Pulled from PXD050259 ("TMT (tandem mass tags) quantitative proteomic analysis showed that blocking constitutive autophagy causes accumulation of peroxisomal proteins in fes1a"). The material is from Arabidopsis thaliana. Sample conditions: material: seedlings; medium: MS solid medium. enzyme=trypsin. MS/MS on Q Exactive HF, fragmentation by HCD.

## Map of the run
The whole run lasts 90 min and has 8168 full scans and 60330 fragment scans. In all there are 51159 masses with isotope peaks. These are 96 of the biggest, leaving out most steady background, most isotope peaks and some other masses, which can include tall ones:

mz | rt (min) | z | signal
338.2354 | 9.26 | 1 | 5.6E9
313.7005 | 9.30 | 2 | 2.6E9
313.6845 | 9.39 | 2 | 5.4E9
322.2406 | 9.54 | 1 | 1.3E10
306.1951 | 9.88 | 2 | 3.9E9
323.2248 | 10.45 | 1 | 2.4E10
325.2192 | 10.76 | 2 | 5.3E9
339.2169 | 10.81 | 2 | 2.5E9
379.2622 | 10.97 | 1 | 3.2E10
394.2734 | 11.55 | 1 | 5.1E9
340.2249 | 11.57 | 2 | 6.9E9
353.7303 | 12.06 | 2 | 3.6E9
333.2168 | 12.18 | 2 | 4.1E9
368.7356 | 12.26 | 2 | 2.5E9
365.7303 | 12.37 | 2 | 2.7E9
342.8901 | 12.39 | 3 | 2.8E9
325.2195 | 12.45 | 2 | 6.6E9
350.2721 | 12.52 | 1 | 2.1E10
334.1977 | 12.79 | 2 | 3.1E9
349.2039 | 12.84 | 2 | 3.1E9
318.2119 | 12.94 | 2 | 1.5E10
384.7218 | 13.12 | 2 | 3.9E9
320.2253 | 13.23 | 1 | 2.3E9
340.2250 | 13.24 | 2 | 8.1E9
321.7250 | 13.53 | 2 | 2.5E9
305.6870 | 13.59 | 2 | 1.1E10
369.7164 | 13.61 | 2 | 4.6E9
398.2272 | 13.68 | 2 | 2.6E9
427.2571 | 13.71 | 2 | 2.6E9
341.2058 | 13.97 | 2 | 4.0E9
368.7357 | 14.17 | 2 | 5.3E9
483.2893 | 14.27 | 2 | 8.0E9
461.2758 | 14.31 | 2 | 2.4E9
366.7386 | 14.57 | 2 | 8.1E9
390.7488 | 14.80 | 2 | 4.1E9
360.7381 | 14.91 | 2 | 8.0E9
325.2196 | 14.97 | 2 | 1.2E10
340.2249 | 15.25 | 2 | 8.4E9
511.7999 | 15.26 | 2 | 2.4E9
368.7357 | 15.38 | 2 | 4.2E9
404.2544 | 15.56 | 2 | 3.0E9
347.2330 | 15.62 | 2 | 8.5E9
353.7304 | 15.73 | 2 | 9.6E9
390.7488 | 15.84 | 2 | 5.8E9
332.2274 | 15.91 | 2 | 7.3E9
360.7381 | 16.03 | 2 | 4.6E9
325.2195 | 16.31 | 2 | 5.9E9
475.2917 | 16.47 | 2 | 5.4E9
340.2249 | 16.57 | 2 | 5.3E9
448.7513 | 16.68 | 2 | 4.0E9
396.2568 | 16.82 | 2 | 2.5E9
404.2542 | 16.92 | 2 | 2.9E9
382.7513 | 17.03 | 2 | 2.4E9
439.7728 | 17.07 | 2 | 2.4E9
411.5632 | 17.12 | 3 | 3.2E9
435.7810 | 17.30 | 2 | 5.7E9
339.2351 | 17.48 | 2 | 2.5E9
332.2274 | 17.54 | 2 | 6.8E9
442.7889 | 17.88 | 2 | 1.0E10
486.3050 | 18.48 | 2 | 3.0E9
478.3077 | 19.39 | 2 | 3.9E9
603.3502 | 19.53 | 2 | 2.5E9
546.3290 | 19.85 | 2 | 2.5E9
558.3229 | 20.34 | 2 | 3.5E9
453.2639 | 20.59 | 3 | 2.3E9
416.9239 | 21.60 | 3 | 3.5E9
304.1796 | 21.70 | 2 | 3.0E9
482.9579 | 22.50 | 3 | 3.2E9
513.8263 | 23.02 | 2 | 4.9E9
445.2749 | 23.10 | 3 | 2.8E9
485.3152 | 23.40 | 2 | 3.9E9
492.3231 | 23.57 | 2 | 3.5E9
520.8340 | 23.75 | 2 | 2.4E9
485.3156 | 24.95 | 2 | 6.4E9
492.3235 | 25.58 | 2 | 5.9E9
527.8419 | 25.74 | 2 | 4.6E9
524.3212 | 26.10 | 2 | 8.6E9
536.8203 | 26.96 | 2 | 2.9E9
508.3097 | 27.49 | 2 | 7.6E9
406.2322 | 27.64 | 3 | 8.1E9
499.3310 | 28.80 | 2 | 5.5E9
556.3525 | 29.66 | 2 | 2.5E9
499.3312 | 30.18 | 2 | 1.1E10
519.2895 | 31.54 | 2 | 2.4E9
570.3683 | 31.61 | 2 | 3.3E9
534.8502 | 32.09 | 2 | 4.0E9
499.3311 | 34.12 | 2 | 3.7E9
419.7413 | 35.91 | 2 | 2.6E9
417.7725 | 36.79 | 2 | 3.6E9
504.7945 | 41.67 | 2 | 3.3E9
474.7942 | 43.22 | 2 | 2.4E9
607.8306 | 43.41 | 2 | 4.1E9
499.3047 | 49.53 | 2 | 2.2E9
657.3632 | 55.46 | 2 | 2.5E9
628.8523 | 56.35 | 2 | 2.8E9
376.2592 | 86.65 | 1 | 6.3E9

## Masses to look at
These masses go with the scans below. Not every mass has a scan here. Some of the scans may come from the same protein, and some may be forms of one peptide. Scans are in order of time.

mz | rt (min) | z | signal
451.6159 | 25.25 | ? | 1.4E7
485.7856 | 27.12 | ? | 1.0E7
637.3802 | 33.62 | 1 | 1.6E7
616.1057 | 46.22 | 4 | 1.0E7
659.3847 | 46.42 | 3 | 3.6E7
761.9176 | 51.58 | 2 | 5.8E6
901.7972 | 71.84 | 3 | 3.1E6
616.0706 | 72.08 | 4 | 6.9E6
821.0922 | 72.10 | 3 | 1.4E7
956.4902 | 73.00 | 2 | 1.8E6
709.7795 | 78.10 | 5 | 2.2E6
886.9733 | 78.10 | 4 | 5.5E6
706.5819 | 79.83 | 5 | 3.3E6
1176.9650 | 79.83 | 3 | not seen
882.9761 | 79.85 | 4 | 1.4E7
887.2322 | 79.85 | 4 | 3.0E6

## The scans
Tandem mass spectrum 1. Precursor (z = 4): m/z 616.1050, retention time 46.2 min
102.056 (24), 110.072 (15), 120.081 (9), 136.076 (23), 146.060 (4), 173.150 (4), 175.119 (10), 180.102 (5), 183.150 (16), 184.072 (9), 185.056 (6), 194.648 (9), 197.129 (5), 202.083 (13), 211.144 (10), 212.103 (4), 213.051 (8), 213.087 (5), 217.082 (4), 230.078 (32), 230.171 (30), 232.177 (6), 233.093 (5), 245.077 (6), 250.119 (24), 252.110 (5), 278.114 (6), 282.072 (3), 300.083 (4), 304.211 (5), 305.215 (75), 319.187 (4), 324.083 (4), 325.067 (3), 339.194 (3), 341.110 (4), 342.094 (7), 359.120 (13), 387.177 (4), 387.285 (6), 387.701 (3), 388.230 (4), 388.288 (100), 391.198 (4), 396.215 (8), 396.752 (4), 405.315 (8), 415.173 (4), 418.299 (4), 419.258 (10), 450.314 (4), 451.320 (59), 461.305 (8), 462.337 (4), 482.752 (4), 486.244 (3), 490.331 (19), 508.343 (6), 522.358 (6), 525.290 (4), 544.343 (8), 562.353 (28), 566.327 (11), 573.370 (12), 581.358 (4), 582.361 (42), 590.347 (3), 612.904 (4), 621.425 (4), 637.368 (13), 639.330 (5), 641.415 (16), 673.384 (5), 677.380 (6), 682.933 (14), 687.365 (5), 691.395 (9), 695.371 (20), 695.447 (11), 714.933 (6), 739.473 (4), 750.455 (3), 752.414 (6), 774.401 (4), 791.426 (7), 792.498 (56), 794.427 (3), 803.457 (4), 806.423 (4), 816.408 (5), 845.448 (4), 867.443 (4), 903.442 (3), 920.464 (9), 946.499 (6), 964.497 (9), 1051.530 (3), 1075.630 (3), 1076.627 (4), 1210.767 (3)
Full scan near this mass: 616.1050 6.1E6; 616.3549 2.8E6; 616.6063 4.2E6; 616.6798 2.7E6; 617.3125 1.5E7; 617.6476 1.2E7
Match: NDEK[TMTpro]ELM[Oxidation]GK[TMTpro]PLMK[TMTpro]
Confidence: 99%
Other contenders: none in contention
From: Elongation factor 2 (LOS1, Q9ASR1)
Annotated peaks:
| m/z | ion |
|---|---|
| 102.06 | E immonium |
| 202.08 | a2 |
| 213.05 | b2-NH3 |
| 230.08 | b2 |
| 305.22 | cleaved tag |
| 341.11 | b3-H2O |
| 342.09 | b3-NH3 |
| 359.12 | b3 |
| 387.70 | b4-NH3²⁺ |
| 396.22 | b4²⁺ |
| 396.75 | y4²⁺ |
| 451.32 | y1 |
| 582.36 | y2 |
| 612.90 | y5²⁺ |
| 637.37 | int M[Oxidation]GK[TMTpro] |
| 641.42 | y6²⁺ |
| 673.38 | int EK[TMTpro]E-H2O |
| 677.38 | int DEK[TMTpro] |
| 682.93 | y7-CH4SO²⁺ |
| 691.40 | int EK[TMTpro]E |
| 695.45 | y3 |
| 714.93 | y7²⁺ |
| 750.46 | int LM[Oxidation]GK[TMTpro] |
| 774.40 | b4-NH3 |
| 791.43 | b4 |
| 792.50 | y4 |
| 806.42 | int DEK[TMTpro]E |
| 903.44 | b5-NH3 |
| 920.46 | b5 |

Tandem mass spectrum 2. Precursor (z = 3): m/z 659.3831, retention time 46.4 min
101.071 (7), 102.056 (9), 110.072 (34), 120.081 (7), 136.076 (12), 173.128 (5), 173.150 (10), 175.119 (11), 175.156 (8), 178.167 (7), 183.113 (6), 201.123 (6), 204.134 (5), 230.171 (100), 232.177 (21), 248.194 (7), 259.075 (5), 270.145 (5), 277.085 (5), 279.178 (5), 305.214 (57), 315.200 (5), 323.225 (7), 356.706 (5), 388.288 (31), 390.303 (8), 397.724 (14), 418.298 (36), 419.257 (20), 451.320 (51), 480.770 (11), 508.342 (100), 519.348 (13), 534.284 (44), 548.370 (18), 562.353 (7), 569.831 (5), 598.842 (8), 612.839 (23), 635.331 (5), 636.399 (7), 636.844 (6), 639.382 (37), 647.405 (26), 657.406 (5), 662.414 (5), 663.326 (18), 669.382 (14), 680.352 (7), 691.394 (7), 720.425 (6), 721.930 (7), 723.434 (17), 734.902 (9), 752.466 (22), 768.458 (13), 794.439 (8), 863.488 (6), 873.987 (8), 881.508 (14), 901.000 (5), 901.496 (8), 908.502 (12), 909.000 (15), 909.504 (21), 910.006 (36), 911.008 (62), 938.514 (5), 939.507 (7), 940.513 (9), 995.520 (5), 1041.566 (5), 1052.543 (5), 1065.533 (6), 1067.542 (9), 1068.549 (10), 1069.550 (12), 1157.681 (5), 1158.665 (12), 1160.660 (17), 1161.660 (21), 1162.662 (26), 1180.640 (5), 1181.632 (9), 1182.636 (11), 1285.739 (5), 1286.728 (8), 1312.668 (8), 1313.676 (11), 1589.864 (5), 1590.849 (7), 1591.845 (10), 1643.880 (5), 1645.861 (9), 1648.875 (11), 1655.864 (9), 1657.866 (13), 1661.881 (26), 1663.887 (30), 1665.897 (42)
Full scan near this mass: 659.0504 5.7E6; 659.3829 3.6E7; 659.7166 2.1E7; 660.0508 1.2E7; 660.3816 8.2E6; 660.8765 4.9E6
Match: [TMTpro]-NDEK[TMTpro]ELMGK[TMTpro]
Confidence: 99%
Other contenders: none in contention
From: Elongation factor 2 (LOS1, Q9ASR1)
Annotated peaks:
| m/z | ion |
|---|---|
| 102.06 | E immonium |
| 305.21 | cleaved tag |
| 419.26 | b1 |
| 451.32 | y1 |
| 508.34 | y2 |
| 534.28 | b2 |
| 612.84 | b5²⁺ |
| 635.33 | a3 |
| 639.38 | y3 |
| 657.41 | y6²⁺ |
| 663.33 | b3 |
| 669.38 | b6²⁺ |
| 691.39 | int EK[TMTpro]E |
| 721.93 | y7²⁺ |
| 734.90 | b7²⁺ |
| 752.47 | y4 |
| 881.51 | y5 |

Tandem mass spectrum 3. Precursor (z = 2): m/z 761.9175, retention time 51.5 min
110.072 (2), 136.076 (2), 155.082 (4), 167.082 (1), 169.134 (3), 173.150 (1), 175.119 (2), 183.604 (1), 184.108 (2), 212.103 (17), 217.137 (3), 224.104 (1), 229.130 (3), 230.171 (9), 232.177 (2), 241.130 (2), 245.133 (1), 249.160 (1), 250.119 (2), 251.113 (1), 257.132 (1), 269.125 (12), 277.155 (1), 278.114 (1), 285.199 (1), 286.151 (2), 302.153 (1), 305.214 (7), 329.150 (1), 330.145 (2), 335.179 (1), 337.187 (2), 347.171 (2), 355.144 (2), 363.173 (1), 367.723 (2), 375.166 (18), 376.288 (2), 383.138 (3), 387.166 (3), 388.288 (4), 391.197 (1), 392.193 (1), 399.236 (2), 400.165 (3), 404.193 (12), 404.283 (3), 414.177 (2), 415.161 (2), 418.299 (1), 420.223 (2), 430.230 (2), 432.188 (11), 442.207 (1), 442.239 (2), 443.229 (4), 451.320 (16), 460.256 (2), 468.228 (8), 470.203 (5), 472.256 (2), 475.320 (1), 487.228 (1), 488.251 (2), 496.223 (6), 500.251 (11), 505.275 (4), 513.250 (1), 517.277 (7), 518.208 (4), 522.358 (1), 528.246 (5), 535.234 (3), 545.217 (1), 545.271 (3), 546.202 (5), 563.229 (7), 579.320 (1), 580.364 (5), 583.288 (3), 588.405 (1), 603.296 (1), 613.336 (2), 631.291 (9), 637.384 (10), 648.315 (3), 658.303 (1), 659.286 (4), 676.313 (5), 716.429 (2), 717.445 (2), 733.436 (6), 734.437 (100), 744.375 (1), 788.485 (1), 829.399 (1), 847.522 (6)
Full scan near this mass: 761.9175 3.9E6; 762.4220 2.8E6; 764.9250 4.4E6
Match: IMGPNYIPGEK[TMTpro]
Confidence: 99%
Other contenders: none in contention
From: Elongation factor 2 (LOS1, Q9ASR1)
Annotated peaks:
| m/z | ion |
|---|---|
| 136.08 | Y immonium |
| 217.14 | a2 |
| 245.13 | b2 |
| 269.13 | int GPN |
| 302.15 | b3 |
| 305.21 | cleaved tag |
| 375.17 | int PNY |
| 391.20 | int NYI |
| 400.17 | int MGPN |
| 432.19 | int GPNY |
| 451.32 | y1 |
| 488.25 | int PNYI |
| 496.22 | b5-NH3 |
| 513.25 | b5 |
| 580.36 | y2 |
| 637.38 | y3 |
| 648.32 | a6 |
| 658.30 | b6-H2O |
| 659.29 | b6-NH3 |
| 676.31 | b6 |
| 716.43 | y4-H2O |
| 734.44 | y4 |
| 847.52 | y5 |

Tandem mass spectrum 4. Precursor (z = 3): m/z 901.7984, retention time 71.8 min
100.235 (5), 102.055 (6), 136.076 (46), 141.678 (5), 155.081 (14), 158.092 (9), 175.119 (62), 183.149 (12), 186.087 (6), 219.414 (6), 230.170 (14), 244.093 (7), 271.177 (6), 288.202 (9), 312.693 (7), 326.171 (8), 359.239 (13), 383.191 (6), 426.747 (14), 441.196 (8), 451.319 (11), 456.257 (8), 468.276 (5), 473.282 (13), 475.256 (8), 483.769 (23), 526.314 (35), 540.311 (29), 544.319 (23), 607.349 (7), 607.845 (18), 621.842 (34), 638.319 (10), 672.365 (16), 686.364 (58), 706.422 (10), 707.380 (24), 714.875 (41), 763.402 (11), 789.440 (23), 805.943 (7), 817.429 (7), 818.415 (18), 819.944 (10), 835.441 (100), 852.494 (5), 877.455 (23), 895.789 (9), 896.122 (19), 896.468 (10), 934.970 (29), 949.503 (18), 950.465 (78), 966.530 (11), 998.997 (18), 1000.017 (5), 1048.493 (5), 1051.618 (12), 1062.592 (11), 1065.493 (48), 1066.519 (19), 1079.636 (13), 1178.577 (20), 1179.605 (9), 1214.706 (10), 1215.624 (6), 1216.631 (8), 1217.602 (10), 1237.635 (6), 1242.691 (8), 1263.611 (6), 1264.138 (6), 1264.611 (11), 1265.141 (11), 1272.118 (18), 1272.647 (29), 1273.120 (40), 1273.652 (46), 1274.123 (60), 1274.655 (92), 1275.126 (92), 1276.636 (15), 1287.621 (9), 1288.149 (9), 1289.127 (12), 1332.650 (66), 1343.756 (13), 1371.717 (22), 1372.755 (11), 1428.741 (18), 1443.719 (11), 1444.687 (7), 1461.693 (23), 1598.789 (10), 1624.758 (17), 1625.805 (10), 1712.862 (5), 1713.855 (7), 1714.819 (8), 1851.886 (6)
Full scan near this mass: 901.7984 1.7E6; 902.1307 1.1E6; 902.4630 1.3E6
Match: [TMTpro]-YRVENLYEGPLDDQYANAIR
Confidence: 99%
Other contenders: none in contention
From: Elongation factor 2 (LOS1, Q9ASR1)
Annotated peaks:
| m/z | ion |
|---|---|
| 102.06 | E immonium |
| 136.08 | Y immonium |
| 155.08 | int GP |
| 158.09 | y1-NH3 |
| 175.12 | y1 |
| 186.09 | int AN |
| 244.09 | int EN |
| 271.18 | y2-NH3 |
| 288.20 | y2 |
| 312.69 | b2²⁺ |
| 326.17 | int PLD |
| 359.24 | y3 |
| 383.19 | int GPLD |
| 426.75 | b4²⁺ |
| 441.20 | int PLDD |
| 456.26 | y4-NH3 |
| 468.28 | b1 |
| 473.28 | y4 |
| 475.26 | b5-NH3²⁺ |
| 483.77 | b5²⁺ |
| 540.31 | b6²⁺ |
| 544.32 | y5 |
| 607.35 | b2-NH3 |
| 621.84 | b7²⁺ |
| 638.32 | y11²⁺ |
| 686.36 | b8²⁺ |
| 706.42 | b3-NH3 |
| 707.38 | y6 |
| 714.88 | b9²⁺ |
| 763.40 | b10²⁺ |
| 818.42 | y7-NH3 |
| 819.94 | b11²⁺ |
| 835.44 | y7 |
| 852.49 | b4 |
| 877.46 | b12²⁺ |
| 895.79 | precursor-H2O³⁺ |
| 896.12 | precursor-NH3³⁺ |
| 934.97 | b13²⁺ |
| 949.50 | b5-NH3 |
| 950.47 | y8 |
| 966.53 | b5 |
| 999.00 | b14²⁺ |
| 1062.59 | b6-NH3 |
| 1065.49 | y9 |
| 1178.58 | y10 |
| 1265.14 | b19²⁺ |
| 1332.65 | y12 |
| 1371.72 | b8 |
| 1428.74 | b9 |
| 1461.69 | y13 |
| 1624.76 | y14 |
| 1851.89 | y16 |

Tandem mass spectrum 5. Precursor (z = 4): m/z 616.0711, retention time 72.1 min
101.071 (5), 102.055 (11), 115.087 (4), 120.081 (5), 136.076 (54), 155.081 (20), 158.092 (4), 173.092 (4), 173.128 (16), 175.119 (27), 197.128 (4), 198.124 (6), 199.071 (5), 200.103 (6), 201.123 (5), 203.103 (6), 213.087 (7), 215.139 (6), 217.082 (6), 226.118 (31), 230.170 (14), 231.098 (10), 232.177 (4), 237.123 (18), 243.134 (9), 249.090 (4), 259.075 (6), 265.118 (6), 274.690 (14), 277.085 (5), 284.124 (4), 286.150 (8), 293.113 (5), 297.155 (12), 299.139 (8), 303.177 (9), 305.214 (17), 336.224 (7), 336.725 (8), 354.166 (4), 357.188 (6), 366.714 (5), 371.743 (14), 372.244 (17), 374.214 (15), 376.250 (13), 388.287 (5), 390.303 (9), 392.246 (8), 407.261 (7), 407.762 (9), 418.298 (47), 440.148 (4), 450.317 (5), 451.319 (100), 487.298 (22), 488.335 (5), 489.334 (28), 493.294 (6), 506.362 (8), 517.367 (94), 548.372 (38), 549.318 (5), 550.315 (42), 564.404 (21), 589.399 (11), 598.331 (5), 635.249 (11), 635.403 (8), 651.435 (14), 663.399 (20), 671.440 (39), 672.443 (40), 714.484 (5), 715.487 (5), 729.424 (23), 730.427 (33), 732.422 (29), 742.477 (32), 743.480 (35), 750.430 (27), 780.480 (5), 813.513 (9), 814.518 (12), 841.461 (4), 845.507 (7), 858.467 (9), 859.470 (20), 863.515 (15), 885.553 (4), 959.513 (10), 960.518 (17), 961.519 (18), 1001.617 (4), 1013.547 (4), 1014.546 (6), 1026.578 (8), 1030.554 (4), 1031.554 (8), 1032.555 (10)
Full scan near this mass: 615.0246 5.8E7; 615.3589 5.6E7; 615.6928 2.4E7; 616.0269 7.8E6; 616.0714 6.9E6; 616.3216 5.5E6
Match: [TMTpro]-STGISLYYEM[Oxidation]TDESLK[TMTpro]
Confidence: 99%
Other contenders: none in contention
From: Elongation factor 2 (LOS1, Q9ASR1)
Annotated peaks:
| m/z | ion |
|---|---|
| 102.06 | E immonium |
| 136.08 | Y immonium |
| 305.21 | cleaved tag |
| 392.25 | b1 |
| 440.15 | int YEM[Oxidation] |
| 451.32 | y1 |
| 493.29 | b2 |
| 550.32 | b3 |
| 564.40 | y2 |
| 635.40 | a4 |
| 651.44 | y3 |
| 663.40 | b4 |
| 732.42 | b5-H2O |
| 750.43 | b5 |
| 780.48 | y4 |
| 845.51 | b6-H2O |
| 863.52 | b6 |
| 1026.58 | b7 |
Probably mixed in: [TMTpro]-IVPGAAATEIELAQR, charge 3, m/z 615.02; its peaks: y1 175.12, y2 303.18, y3 374.21, y4 487.30, b2 517.37, b4 671.44, y6 729.42, b5 742.48, b6 813.51, y7 858.47, y8 959.51, y9 1030.55

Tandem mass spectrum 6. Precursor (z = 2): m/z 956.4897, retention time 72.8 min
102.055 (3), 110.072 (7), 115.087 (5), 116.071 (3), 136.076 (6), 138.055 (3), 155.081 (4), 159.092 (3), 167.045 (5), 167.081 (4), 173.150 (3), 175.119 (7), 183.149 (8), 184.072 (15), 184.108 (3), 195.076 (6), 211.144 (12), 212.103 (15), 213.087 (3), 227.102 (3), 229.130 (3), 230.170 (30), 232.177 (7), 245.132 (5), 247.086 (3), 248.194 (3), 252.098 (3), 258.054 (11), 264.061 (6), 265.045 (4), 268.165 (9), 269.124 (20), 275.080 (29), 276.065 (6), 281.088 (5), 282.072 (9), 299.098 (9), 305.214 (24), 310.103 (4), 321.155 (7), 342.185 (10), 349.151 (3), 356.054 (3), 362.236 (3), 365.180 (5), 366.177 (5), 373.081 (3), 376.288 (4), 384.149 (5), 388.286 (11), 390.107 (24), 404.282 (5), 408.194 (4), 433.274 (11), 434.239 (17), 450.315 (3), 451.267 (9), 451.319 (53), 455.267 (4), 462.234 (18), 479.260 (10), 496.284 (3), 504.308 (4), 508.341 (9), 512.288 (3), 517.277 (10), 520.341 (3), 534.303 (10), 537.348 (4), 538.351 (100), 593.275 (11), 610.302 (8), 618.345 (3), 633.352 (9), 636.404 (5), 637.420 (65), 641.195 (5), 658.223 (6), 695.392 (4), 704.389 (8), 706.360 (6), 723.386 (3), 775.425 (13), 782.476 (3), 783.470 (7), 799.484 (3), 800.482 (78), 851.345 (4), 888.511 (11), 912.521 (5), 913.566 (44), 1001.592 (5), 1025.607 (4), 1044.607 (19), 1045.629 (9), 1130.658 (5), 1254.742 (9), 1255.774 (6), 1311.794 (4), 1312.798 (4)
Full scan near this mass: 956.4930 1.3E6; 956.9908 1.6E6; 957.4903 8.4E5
Match: NC[Carbamidomethyl]DPNGPLMLYVSK[TMTpro]
Confidence: 99%
Other contenders: none in contention
From: Elongation factor 2 (LOS1, Q9ASR1)
Annotated peaks:
| m/z | ion |
|---|---|
| 136.08 | Y immonium |
| 155.08 | int GP |
| 183.15 | int PL-CO |
| 184.11 | int PN-CO |
| 211.14 | int PL |
| 212.10 | int PN |
| 213.09 | int DP |
| 245.13 | int LM |
| 247.09 | a2 |
| 258.05 | b2-NH3 |
| 268.17 | int GPL |
| 269.12 | int PNG |
| 275.08 | b2 |
| 276.07 | int C[Carbamidomethyl]D |
| 305.21 | cleaved tag |
| 342.19 | int PLM |
| 366.18 | int PNGP |
| 373.08 | b3-NH3 |
| 384.15 | int DPNG |
| 390.11 | b3 |
| 408.19 | int MLY |
| 451.32 | y1 |
| 455.27 | int PLML |
| 479.26 | int PNGPL |
| 520.34 | y2-H2O |
| 538.35 | y2 |
| 610.30 | int PNGPLM |
| 637.42 | y3 |
| 641.20 | b6-NH3 |
| 658.22 | b6 |
| 782.48 | y4-H2O |
| 800.48 | y4 |
| 913.57 | y5 |
| 1044.61 | y6 |
| 1254.74 | y8 |

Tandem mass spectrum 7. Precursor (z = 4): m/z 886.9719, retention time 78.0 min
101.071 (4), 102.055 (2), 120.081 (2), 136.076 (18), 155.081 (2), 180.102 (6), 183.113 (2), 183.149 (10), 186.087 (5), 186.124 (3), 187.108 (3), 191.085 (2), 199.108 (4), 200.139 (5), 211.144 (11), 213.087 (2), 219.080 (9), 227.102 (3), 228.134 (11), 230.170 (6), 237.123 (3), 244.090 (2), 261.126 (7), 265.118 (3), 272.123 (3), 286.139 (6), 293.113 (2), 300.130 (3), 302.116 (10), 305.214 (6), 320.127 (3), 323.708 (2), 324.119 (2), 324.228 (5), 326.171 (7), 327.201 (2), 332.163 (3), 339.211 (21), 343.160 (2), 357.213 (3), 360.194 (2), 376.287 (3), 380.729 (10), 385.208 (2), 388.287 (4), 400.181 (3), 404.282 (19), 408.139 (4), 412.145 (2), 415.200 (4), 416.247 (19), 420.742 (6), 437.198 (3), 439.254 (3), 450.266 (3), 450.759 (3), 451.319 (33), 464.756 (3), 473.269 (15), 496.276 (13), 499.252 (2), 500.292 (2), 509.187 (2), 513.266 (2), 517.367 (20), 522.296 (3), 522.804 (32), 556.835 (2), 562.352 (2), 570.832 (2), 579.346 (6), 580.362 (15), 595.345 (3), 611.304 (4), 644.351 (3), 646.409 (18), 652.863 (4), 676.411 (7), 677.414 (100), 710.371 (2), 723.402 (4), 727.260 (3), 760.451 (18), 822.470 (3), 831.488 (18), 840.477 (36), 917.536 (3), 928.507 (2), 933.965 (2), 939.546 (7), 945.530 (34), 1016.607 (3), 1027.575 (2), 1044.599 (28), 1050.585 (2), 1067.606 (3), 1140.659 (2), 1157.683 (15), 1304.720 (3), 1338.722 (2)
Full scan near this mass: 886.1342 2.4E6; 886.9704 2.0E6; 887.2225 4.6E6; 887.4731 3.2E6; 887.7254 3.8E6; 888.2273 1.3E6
Match: [TMTpro]-VIENANVIM[Oxidation]ATYEDPLLGDVQVYPEK[TMTpro]
Confidence: 99%
Other contenders: none in contention
From: Elongation factor 2 (LOS1, Q9ASR1)
Annotated peaks:
| m/z | ion |
|---|---|
| 101.07 | Q immonium |
| 102.06 | E immonium |
| 136.08 | Y immonium |
| 183.15 | int PL-CO |
| 186.09 | int NA |
| 191.09 | int M[Oxidation]A-CO |
| 199.11 | int PE-CO |
| 200.14 | int VQ-CO |
| 211.14 | int PL |
| 213.09 | int DP |
| 219.08 | int M[Oxidation]A |
| 227.10 | int PE |
| 228.13 | int VQ |
| 237.12 | int TY-CO |
| 261.13 | int IM[Oxidation] |
| 265.12 | int TY |
| 272.12 | int GDV |
| 286.14 | int LGD |
| 293.11 | int YE |
| 300.13 | int NAN |
| 302.12 | int M[Oxidation]AT-H2O |
| 305.21 | cleaved tag |
| 320.13 | int M[Oxidation]AT |
| 324.23 | int PLL |
| 326.17 | int DPL |
| 327.20 | int NVI |
| 332.16 | int IM[Oxidation]A |
| 339.21 | y3²⁺ |
| 343.16 | int DVQ |
| 360.19 | int VIM[Oxidation] |
| 376.29 | a1 |
| 385.21 | int LGDV |
| 400.18 | int GDVQ |
| 404.28 | b1 |
| 408.14 | int YED |
| 420.74 | y4²⁺ |
| 439.25 | int DPLL |
| 451.32 | y1 |
| 496.28 | int PLLGD |
| 509.19 | int TYED |
| 517.37 | b2 |
| 562.35 | y2-H2O |
| 580.36 | y2 |
| 595.35 | int PLLGDV |
| 646.41 | b3 |
| 677.41 | y3 |
| 760.45 | b4 |
| 822.47 | y4-H2O |
| 831.49 | b5 |
| 840.48 | y4 |
| 917.54 | a6 |
| 928.51 | b6-NH3 |
| 939.55 | y5 |
| 945.53 | b6 |
| 1016.61 | a7 |
| 1027.58 | b7-NH3 |
| 1044.60 | b7 |
| 1050.59 | y6-NH3 |
| 1067.61 | y6 |
| 1140.66 | b8-NH3 |
| 1157.68 | b8 |
| 1304.72 | b9 |
| 1338.72 | y9 |

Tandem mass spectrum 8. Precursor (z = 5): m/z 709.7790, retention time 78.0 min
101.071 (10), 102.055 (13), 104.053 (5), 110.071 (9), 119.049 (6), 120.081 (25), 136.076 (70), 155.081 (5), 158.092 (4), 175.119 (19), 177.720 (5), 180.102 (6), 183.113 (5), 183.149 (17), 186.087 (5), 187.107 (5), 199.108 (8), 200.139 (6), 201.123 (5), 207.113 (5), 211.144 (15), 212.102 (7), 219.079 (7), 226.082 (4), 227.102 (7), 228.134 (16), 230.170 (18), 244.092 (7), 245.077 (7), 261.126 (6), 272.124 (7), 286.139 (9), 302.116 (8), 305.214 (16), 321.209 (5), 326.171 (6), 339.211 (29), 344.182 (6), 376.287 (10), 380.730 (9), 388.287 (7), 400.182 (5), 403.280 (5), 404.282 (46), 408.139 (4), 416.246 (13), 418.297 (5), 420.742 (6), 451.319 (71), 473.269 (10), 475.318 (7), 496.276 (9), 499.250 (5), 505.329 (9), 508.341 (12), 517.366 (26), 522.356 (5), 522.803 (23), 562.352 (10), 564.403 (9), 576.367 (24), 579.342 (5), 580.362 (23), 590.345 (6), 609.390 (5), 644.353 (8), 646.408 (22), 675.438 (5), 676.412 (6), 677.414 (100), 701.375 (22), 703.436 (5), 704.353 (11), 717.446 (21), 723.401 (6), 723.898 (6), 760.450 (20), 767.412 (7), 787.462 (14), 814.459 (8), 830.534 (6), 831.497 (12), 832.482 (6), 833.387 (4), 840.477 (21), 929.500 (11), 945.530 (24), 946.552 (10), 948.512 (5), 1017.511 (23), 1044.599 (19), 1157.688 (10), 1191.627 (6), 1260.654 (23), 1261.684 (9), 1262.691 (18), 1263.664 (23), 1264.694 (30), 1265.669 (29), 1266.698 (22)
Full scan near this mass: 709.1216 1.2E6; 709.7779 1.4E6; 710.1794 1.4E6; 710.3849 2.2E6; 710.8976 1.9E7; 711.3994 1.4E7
Same neutral mass as scan 7, at another charge and at about the same time. Shared peaks include that scan's b7, b8, y1, y2, y3, y3²⁺, y4 and y4²⁺.
Match: [TMTpro]-VIENANVIM[Oxidation]ATYEDPLLGDVQVYPEK[TMTpro]
Confidence: 90%
Other contenders: none in contention
From: Elongation factor 2 (LOS1, Q9ASR1)
Annotated peaks:
| m/z | ion |
|---|---|
| 101.07 | Q immonium |
| 102.06 | E immonium |
| 104.05 | M immonium |
| 136.08 | Y immonium |
| 158.09 | int NA-CO |
| 183.15 | int PL-CO |
| 186.09 | int NA |
| 199.11 | int PE-CO |
| 200.14 | int VQ-CO |
| 211.14 | int PL |
| 219.08 | int M[Oxidation]A |
| 226.08 | int EN-H2O |
| 227.10 | int PE |
| 228.13 | int VQ |
| 244.09 | int EN |
| 245.08 | int ED |
| 261.13 | int IM[Oxidation] |
| 272.12 | int GDV |
| 286.14 | int LGD |
| 305.21 | cleaved tag |
| 326.17 | int DPL |
| 339.21 | y3²⁺ |
| 376.29 | a1 |
| 400.18 | int GDVQ |
| 404.28 | b1 |
| 408.14 | int YED |
| 420.74 | y4²⁺ |
| 451.32 | y1 |
| 496.28 | int PLLGD |
| 517.37 | b2 |
| 562.35 | y2-H2O |
| 580.36 | y2 |
| 646.41 | b3 |
| 677.41 | y3 |
| 760.45 | b4 |
| 814.46 | b5-NH3 |
| 840.48 | y4 |
| 945.53 | b6 |
| 1044.60 | b7 |
| 1157.69 | b8 |

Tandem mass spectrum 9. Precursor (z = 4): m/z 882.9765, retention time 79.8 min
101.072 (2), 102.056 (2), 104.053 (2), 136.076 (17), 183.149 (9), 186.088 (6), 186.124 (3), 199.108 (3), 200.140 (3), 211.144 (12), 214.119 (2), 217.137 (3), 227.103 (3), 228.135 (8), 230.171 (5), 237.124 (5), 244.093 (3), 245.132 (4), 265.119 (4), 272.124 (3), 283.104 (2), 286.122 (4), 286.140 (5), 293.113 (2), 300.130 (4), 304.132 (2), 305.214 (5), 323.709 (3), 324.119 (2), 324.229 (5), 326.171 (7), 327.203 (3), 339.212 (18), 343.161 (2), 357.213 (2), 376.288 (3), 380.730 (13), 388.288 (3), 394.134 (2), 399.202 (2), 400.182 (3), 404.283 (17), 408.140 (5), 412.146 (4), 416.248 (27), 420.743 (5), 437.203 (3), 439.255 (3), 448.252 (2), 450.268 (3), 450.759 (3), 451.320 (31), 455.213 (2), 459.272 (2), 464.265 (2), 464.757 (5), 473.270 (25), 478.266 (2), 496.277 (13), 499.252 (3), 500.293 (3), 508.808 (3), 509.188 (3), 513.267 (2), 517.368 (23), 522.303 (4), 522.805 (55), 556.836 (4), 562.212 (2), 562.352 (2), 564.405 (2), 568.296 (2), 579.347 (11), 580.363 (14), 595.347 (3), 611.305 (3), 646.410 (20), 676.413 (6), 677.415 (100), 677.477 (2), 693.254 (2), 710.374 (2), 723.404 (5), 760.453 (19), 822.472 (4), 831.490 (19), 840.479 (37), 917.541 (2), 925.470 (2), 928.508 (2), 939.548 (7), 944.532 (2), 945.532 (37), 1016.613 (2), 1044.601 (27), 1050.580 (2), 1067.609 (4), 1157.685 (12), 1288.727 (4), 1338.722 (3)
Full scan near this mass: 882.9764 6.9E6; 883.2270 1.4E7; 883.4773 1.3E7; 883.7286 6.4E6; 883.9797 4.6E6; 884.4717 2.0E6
Relative to scan 7, the neutral mass is about 15.98 Da lighter. Recurring here: scan 7's y2, y3, y3²⁺, y4, y4²⁺, y5, y6 and y9. Moved by the same mass: that scan's b9 to 1288.73.
Match: [TMTpro]-VIENANVIMATYEDPLLGDVQVYPEK[TMTpro]
Confidence: 99%
Other contenders: none in contention
From: Elongation factor 2 (LOS1, Q9ASR1)
Annotated peaks:
| m/z | ion |
|---|---|
| 101.07 | Q immonium |
| 102.06 | E immonium |
| 104.05 | M immonium |
| 136.08 | Y immonium |
| 183.15 | int PL-CO |
| 186.09 | int NA |
| 186.12 | int NV-CO |
| 199.11 | int PE-CO |
| 200.14 | int VQ-CO |
| 211.14 | int PL |
| 214.12 | int NV |
| 217.14 | int IM-CO |
| 227.10 | int PE |
| 228.14 | int VQ |
| 237.12 | int TY-CO |
| 244.09 | int EN |
| 245.13 | int IM |
| 265.12 | int TY |
| 272.12 | int GDV |
| 286.12 | int MAT-H2O |
| 286.14 | int LGD |
| 293.11 | int YE |
| 300.13 | int NAN |
| 304.13 | int MAT |
| 305.21 | cleaved tag |
| 324.23 | int PLL |
| 326.17 | int DPL |
| 327.20 | int NVI |
| 339.21 | y3²⁺ |
| 343.16 | int DVQ |
| 376.29 | a1 |
| 399.20 | int NANV |
| 400.18 | int GDVQ |
| 404.28 | b1 |
| 408.14 | int YED |
| 420.74 | y4²⁺ |
| 439.26 | int DPLL |
| 451.32 | y1 |
| 455.21 | int EDPL |
| 496.28 | int PLLGD |
| 509.19 | int TYED |
| 517.37 | b2 |
| 562.35 | y2-H2O |
| 580.36 | y2 |
| 595.35 | int PLLGDV |
| 646.41 | b3 |
| 677.42 | y3 |
| 760.45 | b4 |
| 822.47 | y4-H2O |
| 831.49 | b5 |
| 840.48 | y4 |
| 917.54 | a6 |
| 928.51 | b6-NH3 |
| 939.55 | y5 |
| 945.53 | b6 |
| 1016.61 | a7 |
| 1044.60 | b7 |
| 1050.58 | y6-NH3 |
| 1067.61 | y6 |
| 1157.69 | b8 |
| 1288.73 | b9 |
| 1338.72 | y9 |

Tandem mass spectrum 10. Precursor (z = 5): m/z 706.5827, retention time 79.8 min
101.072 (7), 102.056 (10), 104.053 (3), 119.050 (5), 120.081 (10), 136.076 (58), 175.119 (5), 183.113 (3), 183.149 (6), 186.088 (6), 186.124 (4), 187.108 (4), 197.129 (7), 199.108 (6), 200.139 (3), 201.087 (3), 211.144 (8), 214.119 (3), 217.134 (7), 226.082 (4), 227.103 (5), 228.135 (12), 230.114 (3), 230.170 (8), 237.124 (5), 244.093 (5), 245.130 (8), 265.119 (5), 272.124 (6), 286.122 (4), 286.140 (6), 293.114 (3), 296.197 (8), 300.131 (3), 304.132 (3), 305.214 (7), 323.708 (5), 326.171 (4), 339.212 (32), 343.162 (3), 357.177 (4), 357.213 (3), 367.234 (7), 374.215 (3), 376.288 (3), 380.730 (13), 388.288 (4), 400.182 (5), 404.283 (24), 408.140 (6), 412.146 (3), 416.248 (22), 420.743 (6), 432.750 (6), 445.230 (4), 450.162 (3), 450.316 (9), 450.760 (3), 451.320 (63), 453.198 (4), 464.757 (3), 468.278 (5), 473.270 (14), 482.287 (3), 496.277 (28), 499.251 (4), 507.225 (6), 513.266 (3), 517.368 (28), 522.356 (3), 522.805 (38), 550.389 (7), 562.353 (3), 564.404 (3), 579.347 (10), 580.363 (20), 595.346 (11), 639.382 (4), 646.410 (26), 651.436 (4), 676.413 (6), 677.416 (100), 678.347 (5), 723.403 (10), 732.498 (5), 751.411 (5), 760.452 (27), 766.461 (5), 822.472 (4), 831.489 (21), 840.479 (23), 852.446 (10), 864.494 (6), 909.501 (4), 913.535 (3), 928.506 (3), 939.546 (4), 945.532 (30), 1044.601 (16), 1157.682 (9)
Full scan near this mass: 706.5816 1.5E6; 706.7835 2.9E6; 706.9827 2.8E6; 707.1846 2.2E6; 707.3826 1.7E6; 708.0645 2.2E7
The same neutral mass as scan 9, at another charge and at about the same time. Recurring here: that scan's b8, y1, y2, y3, y3²⁺, y4, y4²⁺ and y5.
Match: [TMTpro]-VIENANVIMATYEDPLLGDVQVYPEK[TMTpro]
Confidence: 99%
Other contenders: none in contention
From: Elongation factor 2 (LOS1, Q9ASR1)
Annotated peaks:
| m/z | ion |
|---|---|
| 101.07 | Q immonium |
| 102.06 | E immonium |
| 104.05 | M immonium |
| 136.08 | Y immonium |
| 183.15 | int PL-CO |
| 186.09 | int NA |
| 186.12 | int NV-CO |
| 199.11 | int PE-CO |
| 200.14 | int VQ-CO |
| 211.14 | int PL |
| 214.12 | int NV |
| 226.08 | int EN-H2O |
| 227.10 | int PE |
| 228.14 | int VQ |
| 237.12 | int TY-CO |
| 244.09 | int EN |
| 245.13 | int IM |
| 265.12 | int TY |
| 272.12 | int GDV |
| 286.12 | int MAT-H2O |
| 286.14 | int LGD |
| 293.11 | int YE |
| 300.13 | int NAN |
| 304.13 | int MAT |
| 305.21 | cleaved tag |
| 326.17 | int DPL |
| 339.21 | y3²⁺ |
| 343.16 | int DVQ |
| 357.18 | int IEN |
| 376.29 | a1 |
| 400.18 | int GDVQ |
| 404.28 | b1 |
| 408.14 | int YED |
| 420.74 | y4²⁺ |
| 451.32 | y1 |
| 496.28 | int PLLGD |
| 517.37 | b2 |
| 562.35 | y2-H2O |
| 580.36 | y2 |
| 595.35 | int PLLGDV |
| 646.41 | b3 |
| 677.42 | y3 |
| 760.45 | b4 |
| 822.47 | y4-H2O |
| 831.49 | b5 |
| 840.48 | y4 |
| 928.51 | b6-NH3 |
| 939.55 | y5 |
| 945.53 | b6 |
| 1044.60 | b7 |
| 1157.68 | b8 |

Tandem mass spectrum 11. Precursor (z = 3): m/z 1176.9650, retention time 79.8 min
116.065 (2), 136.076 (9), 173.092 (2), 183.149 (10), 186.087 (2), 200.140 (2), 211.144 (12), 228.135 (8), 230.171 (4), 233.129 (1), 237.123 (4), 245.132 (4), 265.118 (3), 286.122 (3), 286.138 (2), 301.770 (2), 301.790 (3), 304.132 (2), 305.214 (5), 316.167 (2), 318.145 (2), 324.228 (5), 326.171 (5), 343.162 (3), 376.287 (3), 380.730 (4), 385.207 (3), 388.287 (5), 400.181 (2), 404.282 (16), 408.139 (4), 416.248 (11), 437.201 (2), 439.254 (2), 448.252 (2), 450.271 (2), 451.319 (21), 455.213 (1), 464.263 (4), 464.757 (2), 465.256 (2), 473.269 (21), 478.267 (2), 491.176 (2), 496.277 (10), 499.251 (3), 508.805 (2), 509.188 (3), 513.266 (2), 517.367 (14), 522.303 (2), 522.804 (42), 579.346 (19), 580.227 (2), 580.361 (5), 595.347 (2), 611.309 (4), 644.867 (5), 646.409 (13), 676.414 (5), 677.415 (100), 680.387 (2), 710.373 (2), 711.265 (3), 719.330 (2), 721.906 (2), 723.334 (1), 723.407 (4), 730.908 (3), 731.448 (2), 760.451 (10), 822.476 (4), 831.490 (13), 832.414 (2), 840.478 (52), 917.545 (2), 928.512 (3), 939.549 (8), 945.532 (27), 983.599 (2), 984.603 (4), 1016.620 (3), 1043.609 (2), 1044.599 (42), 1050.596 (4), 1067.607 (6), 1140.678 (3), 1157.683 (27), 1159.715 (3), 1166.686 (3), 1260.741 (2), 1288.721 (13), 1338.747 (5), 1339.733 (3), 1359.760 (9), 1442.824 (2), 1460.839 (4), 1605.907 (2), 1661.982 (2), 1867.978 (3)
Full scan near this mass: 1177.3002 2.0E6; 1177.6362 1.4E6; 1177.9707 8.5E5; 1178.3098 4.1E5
The same neutral mass as scan 9, in a different charge state and at about the same time. Shared peaks include that scan's b8, b9, y1, y2, y3, y4, y5 and y6.
Match: [TMTpro]-VIENANVIMATYEDPLLGDVQVYPEK[TMTpro]
Confidence: 99%
Other contenders: none in contention
From: Elongation factor 2 (LOS1, Q9ASR1)
Annotated peaks:
| m/z | ion |
|---|---|
| 136.08 | Y immonium |
| 173.09 | int AT |
| 183.15 | int PL-CO |
| 186.09 | int NA |
| 200.14 | int VQ-CO |
| 211.14 | int PL |
| 228.14 | int VQ |
| 237.12 | int TY-CO |
| 245.13 | int IM |
| 265.12 | int TY |
| 286.12 | int MAT-H2O |
| 286.14 | int LGD |
| 304.13 | int MAT |
| 305.21 | cleaved tag |
| 316.17 | int IMA |
| 324.23 | int PLL |
| 326.17 | int DPL |
| 343.16 | int DVQ |
| 376.29 | a1 |
| 385.21 | int LGDV |
| 400.18 | int GDVQ |
| 404.28 | b1 |
| 408.14 | int YED |
| 439.25 | int DPLL |
| 451.32 | y1 |
| 455.21 | int EDPL |
| 496.28 | int PLLGD |
| 509.19 | int TYED |
| 517.37 | b2 |
| 580.36 | y2 |
| 595.35 | int PLLGDV |
| 646.41 | b3 |
| 677.42 | y3 |
| 760.45 | b4 |
| 831.49 | b5 |
| 840.48 | y4 |
| 928.51 | b6-NH3 |
| 939.55 | y5 |
| 945.53 | b6 |
| 1044.60 | b7 |
| 1067.61 | y6 |
| 1157.68 | b8 |
| 1288.72 | b9 |
| 1359.76 | b10 |

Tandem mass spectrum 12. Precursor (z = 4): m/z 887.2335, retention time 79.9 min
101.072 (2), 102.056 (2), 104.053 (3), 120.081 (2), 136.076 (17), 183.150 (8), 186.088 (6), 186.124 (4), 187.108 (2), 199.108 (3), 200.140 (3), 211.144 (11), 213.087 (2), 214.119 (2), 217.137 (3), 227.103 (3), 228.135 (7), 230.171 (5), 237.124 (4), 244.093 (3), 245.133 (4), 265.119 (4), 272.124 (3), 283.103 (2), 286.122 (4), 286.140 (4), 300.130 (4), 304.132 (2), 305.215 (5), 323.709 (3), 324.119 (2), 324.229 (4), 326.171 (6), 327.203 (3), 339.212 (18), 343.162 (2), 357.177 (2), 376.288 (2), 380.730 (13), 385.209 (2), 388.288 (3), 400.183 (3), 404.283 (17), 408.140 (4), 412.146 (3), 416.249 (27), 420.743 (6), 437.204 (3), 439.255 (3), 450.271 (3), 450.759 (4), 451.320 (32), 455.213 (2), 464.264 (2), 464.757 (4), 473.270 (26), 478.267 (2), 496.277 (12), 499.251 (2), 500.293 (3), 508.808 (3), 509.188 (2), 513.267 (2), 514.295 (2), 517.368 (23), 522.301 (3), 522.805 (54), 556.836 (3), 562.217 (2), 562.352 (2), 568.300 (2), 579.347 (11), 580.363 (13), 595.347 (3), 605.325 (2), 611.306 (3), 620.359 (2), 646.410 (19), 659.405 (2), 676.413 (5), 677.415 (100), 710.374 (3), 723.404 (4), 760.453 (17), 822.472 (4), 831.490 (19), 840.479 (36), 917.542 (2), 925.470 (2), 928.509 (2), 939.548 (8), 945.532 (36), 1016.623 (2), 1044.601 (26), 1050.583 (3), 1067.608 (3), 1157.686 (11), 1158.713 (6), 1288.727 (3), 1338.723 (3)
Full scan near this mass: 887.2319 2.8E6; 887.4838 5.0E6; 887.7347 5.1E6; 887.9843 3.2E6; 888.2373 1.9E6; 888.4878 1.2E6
Match: [TMTpro]-VIENANVIM[Oxidation]ATYEDPLLGDVQVYPEK[TMTpro] as its M+1 isotope
Confidence: 90%
Other contenders: none in contention
From: Elongation factor 2 (LOS1, Q9ASR1)
Annotated peaks:
| m/z | ion |
|---|---|
| 101.07 | Q immonium |
| 102.06 | E immonium |
| 104.05 | M immonium |
| 136.08 | Y immonium |
| 183.15 | int PL-CO |
| 186.09 | int NA |
| 186.12 | int NV-CO |
| 199.11 | int PE-CO |
| 200.14 | int VQ-CO |
| 211.14 | int PL |
| 213.09 | int DP |
| 214.12 | int NV |
| 227.10 | int PE |
| 228.14 | int VQ |
| 237.12 | int TY-CO |
| 244.09 | int EN |
| 265.12 | int TY |
| 272.12 | int GDV |
| 286.14 | int LGD |
| 300.13 | int NAN |
| 305.22 | cleaved tag |
| 324.23 | int PLL |
| 326.17 | int DPL |
| 327.20 | int NVI |
| 339.21 | y3²⁺ |
| 343.16 | int DVQ |
| 357.18 | int IEN |
| 376.29 | a1 |
| 385.21 | int LGDV |
| 400.18 | int GDVQ |
| 404.28 | b1 |
| 408.14 | int YED |
| 420.74 | y4²⁺ |
| 439.26 | int DPLL |
| 451.32 | y1 |
| 455.21 | int EDPL |
| 496.28 | int PLLGD |
| 509.19 | int TYED |
| 517.37 | b2 |
| 562.35 | y2-H2O |
| 580.36 | y2 |
| 595.35 | int PLLGDV |
| 646.41 | b3 |
| 659.41 | y3-H2O |
| 677.42 | y3 |
| 760.45 | b4 |
| 822.47 | y4-H2O |
| 831.49 | b5 |
| 840.48 | y4 |
| 917.54 | a6 |
| 928.51 | b6-NH3 |
| 939.55 | y5 |
| 945.53 | b6 |
| 1044.60 | b7 |
| 1050.58 | y6-NH3 |
| 1067.61 | y6 |
| 1157.69 | b8 |
| 1338.72 | y9 |

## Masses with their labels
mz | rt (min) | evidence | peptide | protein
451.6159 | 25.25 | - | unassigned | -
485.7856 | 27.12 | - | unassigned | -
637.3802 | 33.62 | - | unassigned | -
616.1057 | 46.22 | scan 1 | NDEK[TMTpro]ELM[Oxidation]GK[TMTpro]PLMK[TMTpro] | LOS1
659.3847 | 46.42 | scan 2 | [TMTpro]-NDEK[TMTpro]ELMGK[TMTpro] | LOS1
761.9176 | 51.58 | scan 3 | IMGPNYIPGEK[TMTpro] | LOS1
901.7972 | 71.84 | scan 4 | [TMTpro]-YRVENLYEGPLDDQYANAIR | LOS1
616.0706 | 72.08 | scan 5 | [TMTpro]-STGISLYYEM[Oxidation]TDESLK[TMTpro] | LOS1
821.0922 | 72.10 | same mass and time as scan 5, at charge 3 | [TMTpro]-STGISLYYEM[Oxidation]TDESLK[TMTpro] | LOS1
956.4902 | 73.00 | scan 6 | NC[Carbamidomethyl]DPNGPLMLYVSK[TMTpro] | LOS1
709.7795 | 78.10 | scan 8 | [TMTpro]-VIENANVIM[Oxidation]ATYEDPLLGDVQVYPEK[TMTpro] | LOS1
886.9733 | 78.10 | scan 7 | [TMTpro]-VIENANVIM[Oxidation]ATYEDPLLGDVQVYPEK[TMTpro] | LOS1
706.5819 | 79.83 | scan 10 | [TMTpro]-VIENANVIMATYEDPLLGDVQVYPEK[TMTpro] | LOS1
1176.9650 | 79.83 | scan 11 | [TMTpro]-VIENANVIMATYEDPLLGDVQVYPEK[TMTpro] | LOS1
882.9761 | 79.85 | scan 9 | [TMTpro]-VIENANVIMATYEDPLLGDVQVYPEK[TMTpro] | LOS1
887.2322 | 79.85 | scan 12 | [TMTpro]-VIENANVIM[Oxidation]ATYEDPLLGDVQVYPEK[TMTpro] as its M+1 isotope | LOS1

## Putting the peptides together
- Scans 1, 2, 3, 4, 5, 6, 7, 8, 9, 10, 11 and 12: 7 peptides of Elongation factor 2 (LOS1, Q9ASR1). These scans cover residues 72-87, 181-206, 307-319, 349-382 and 411-421 of its 843 residues.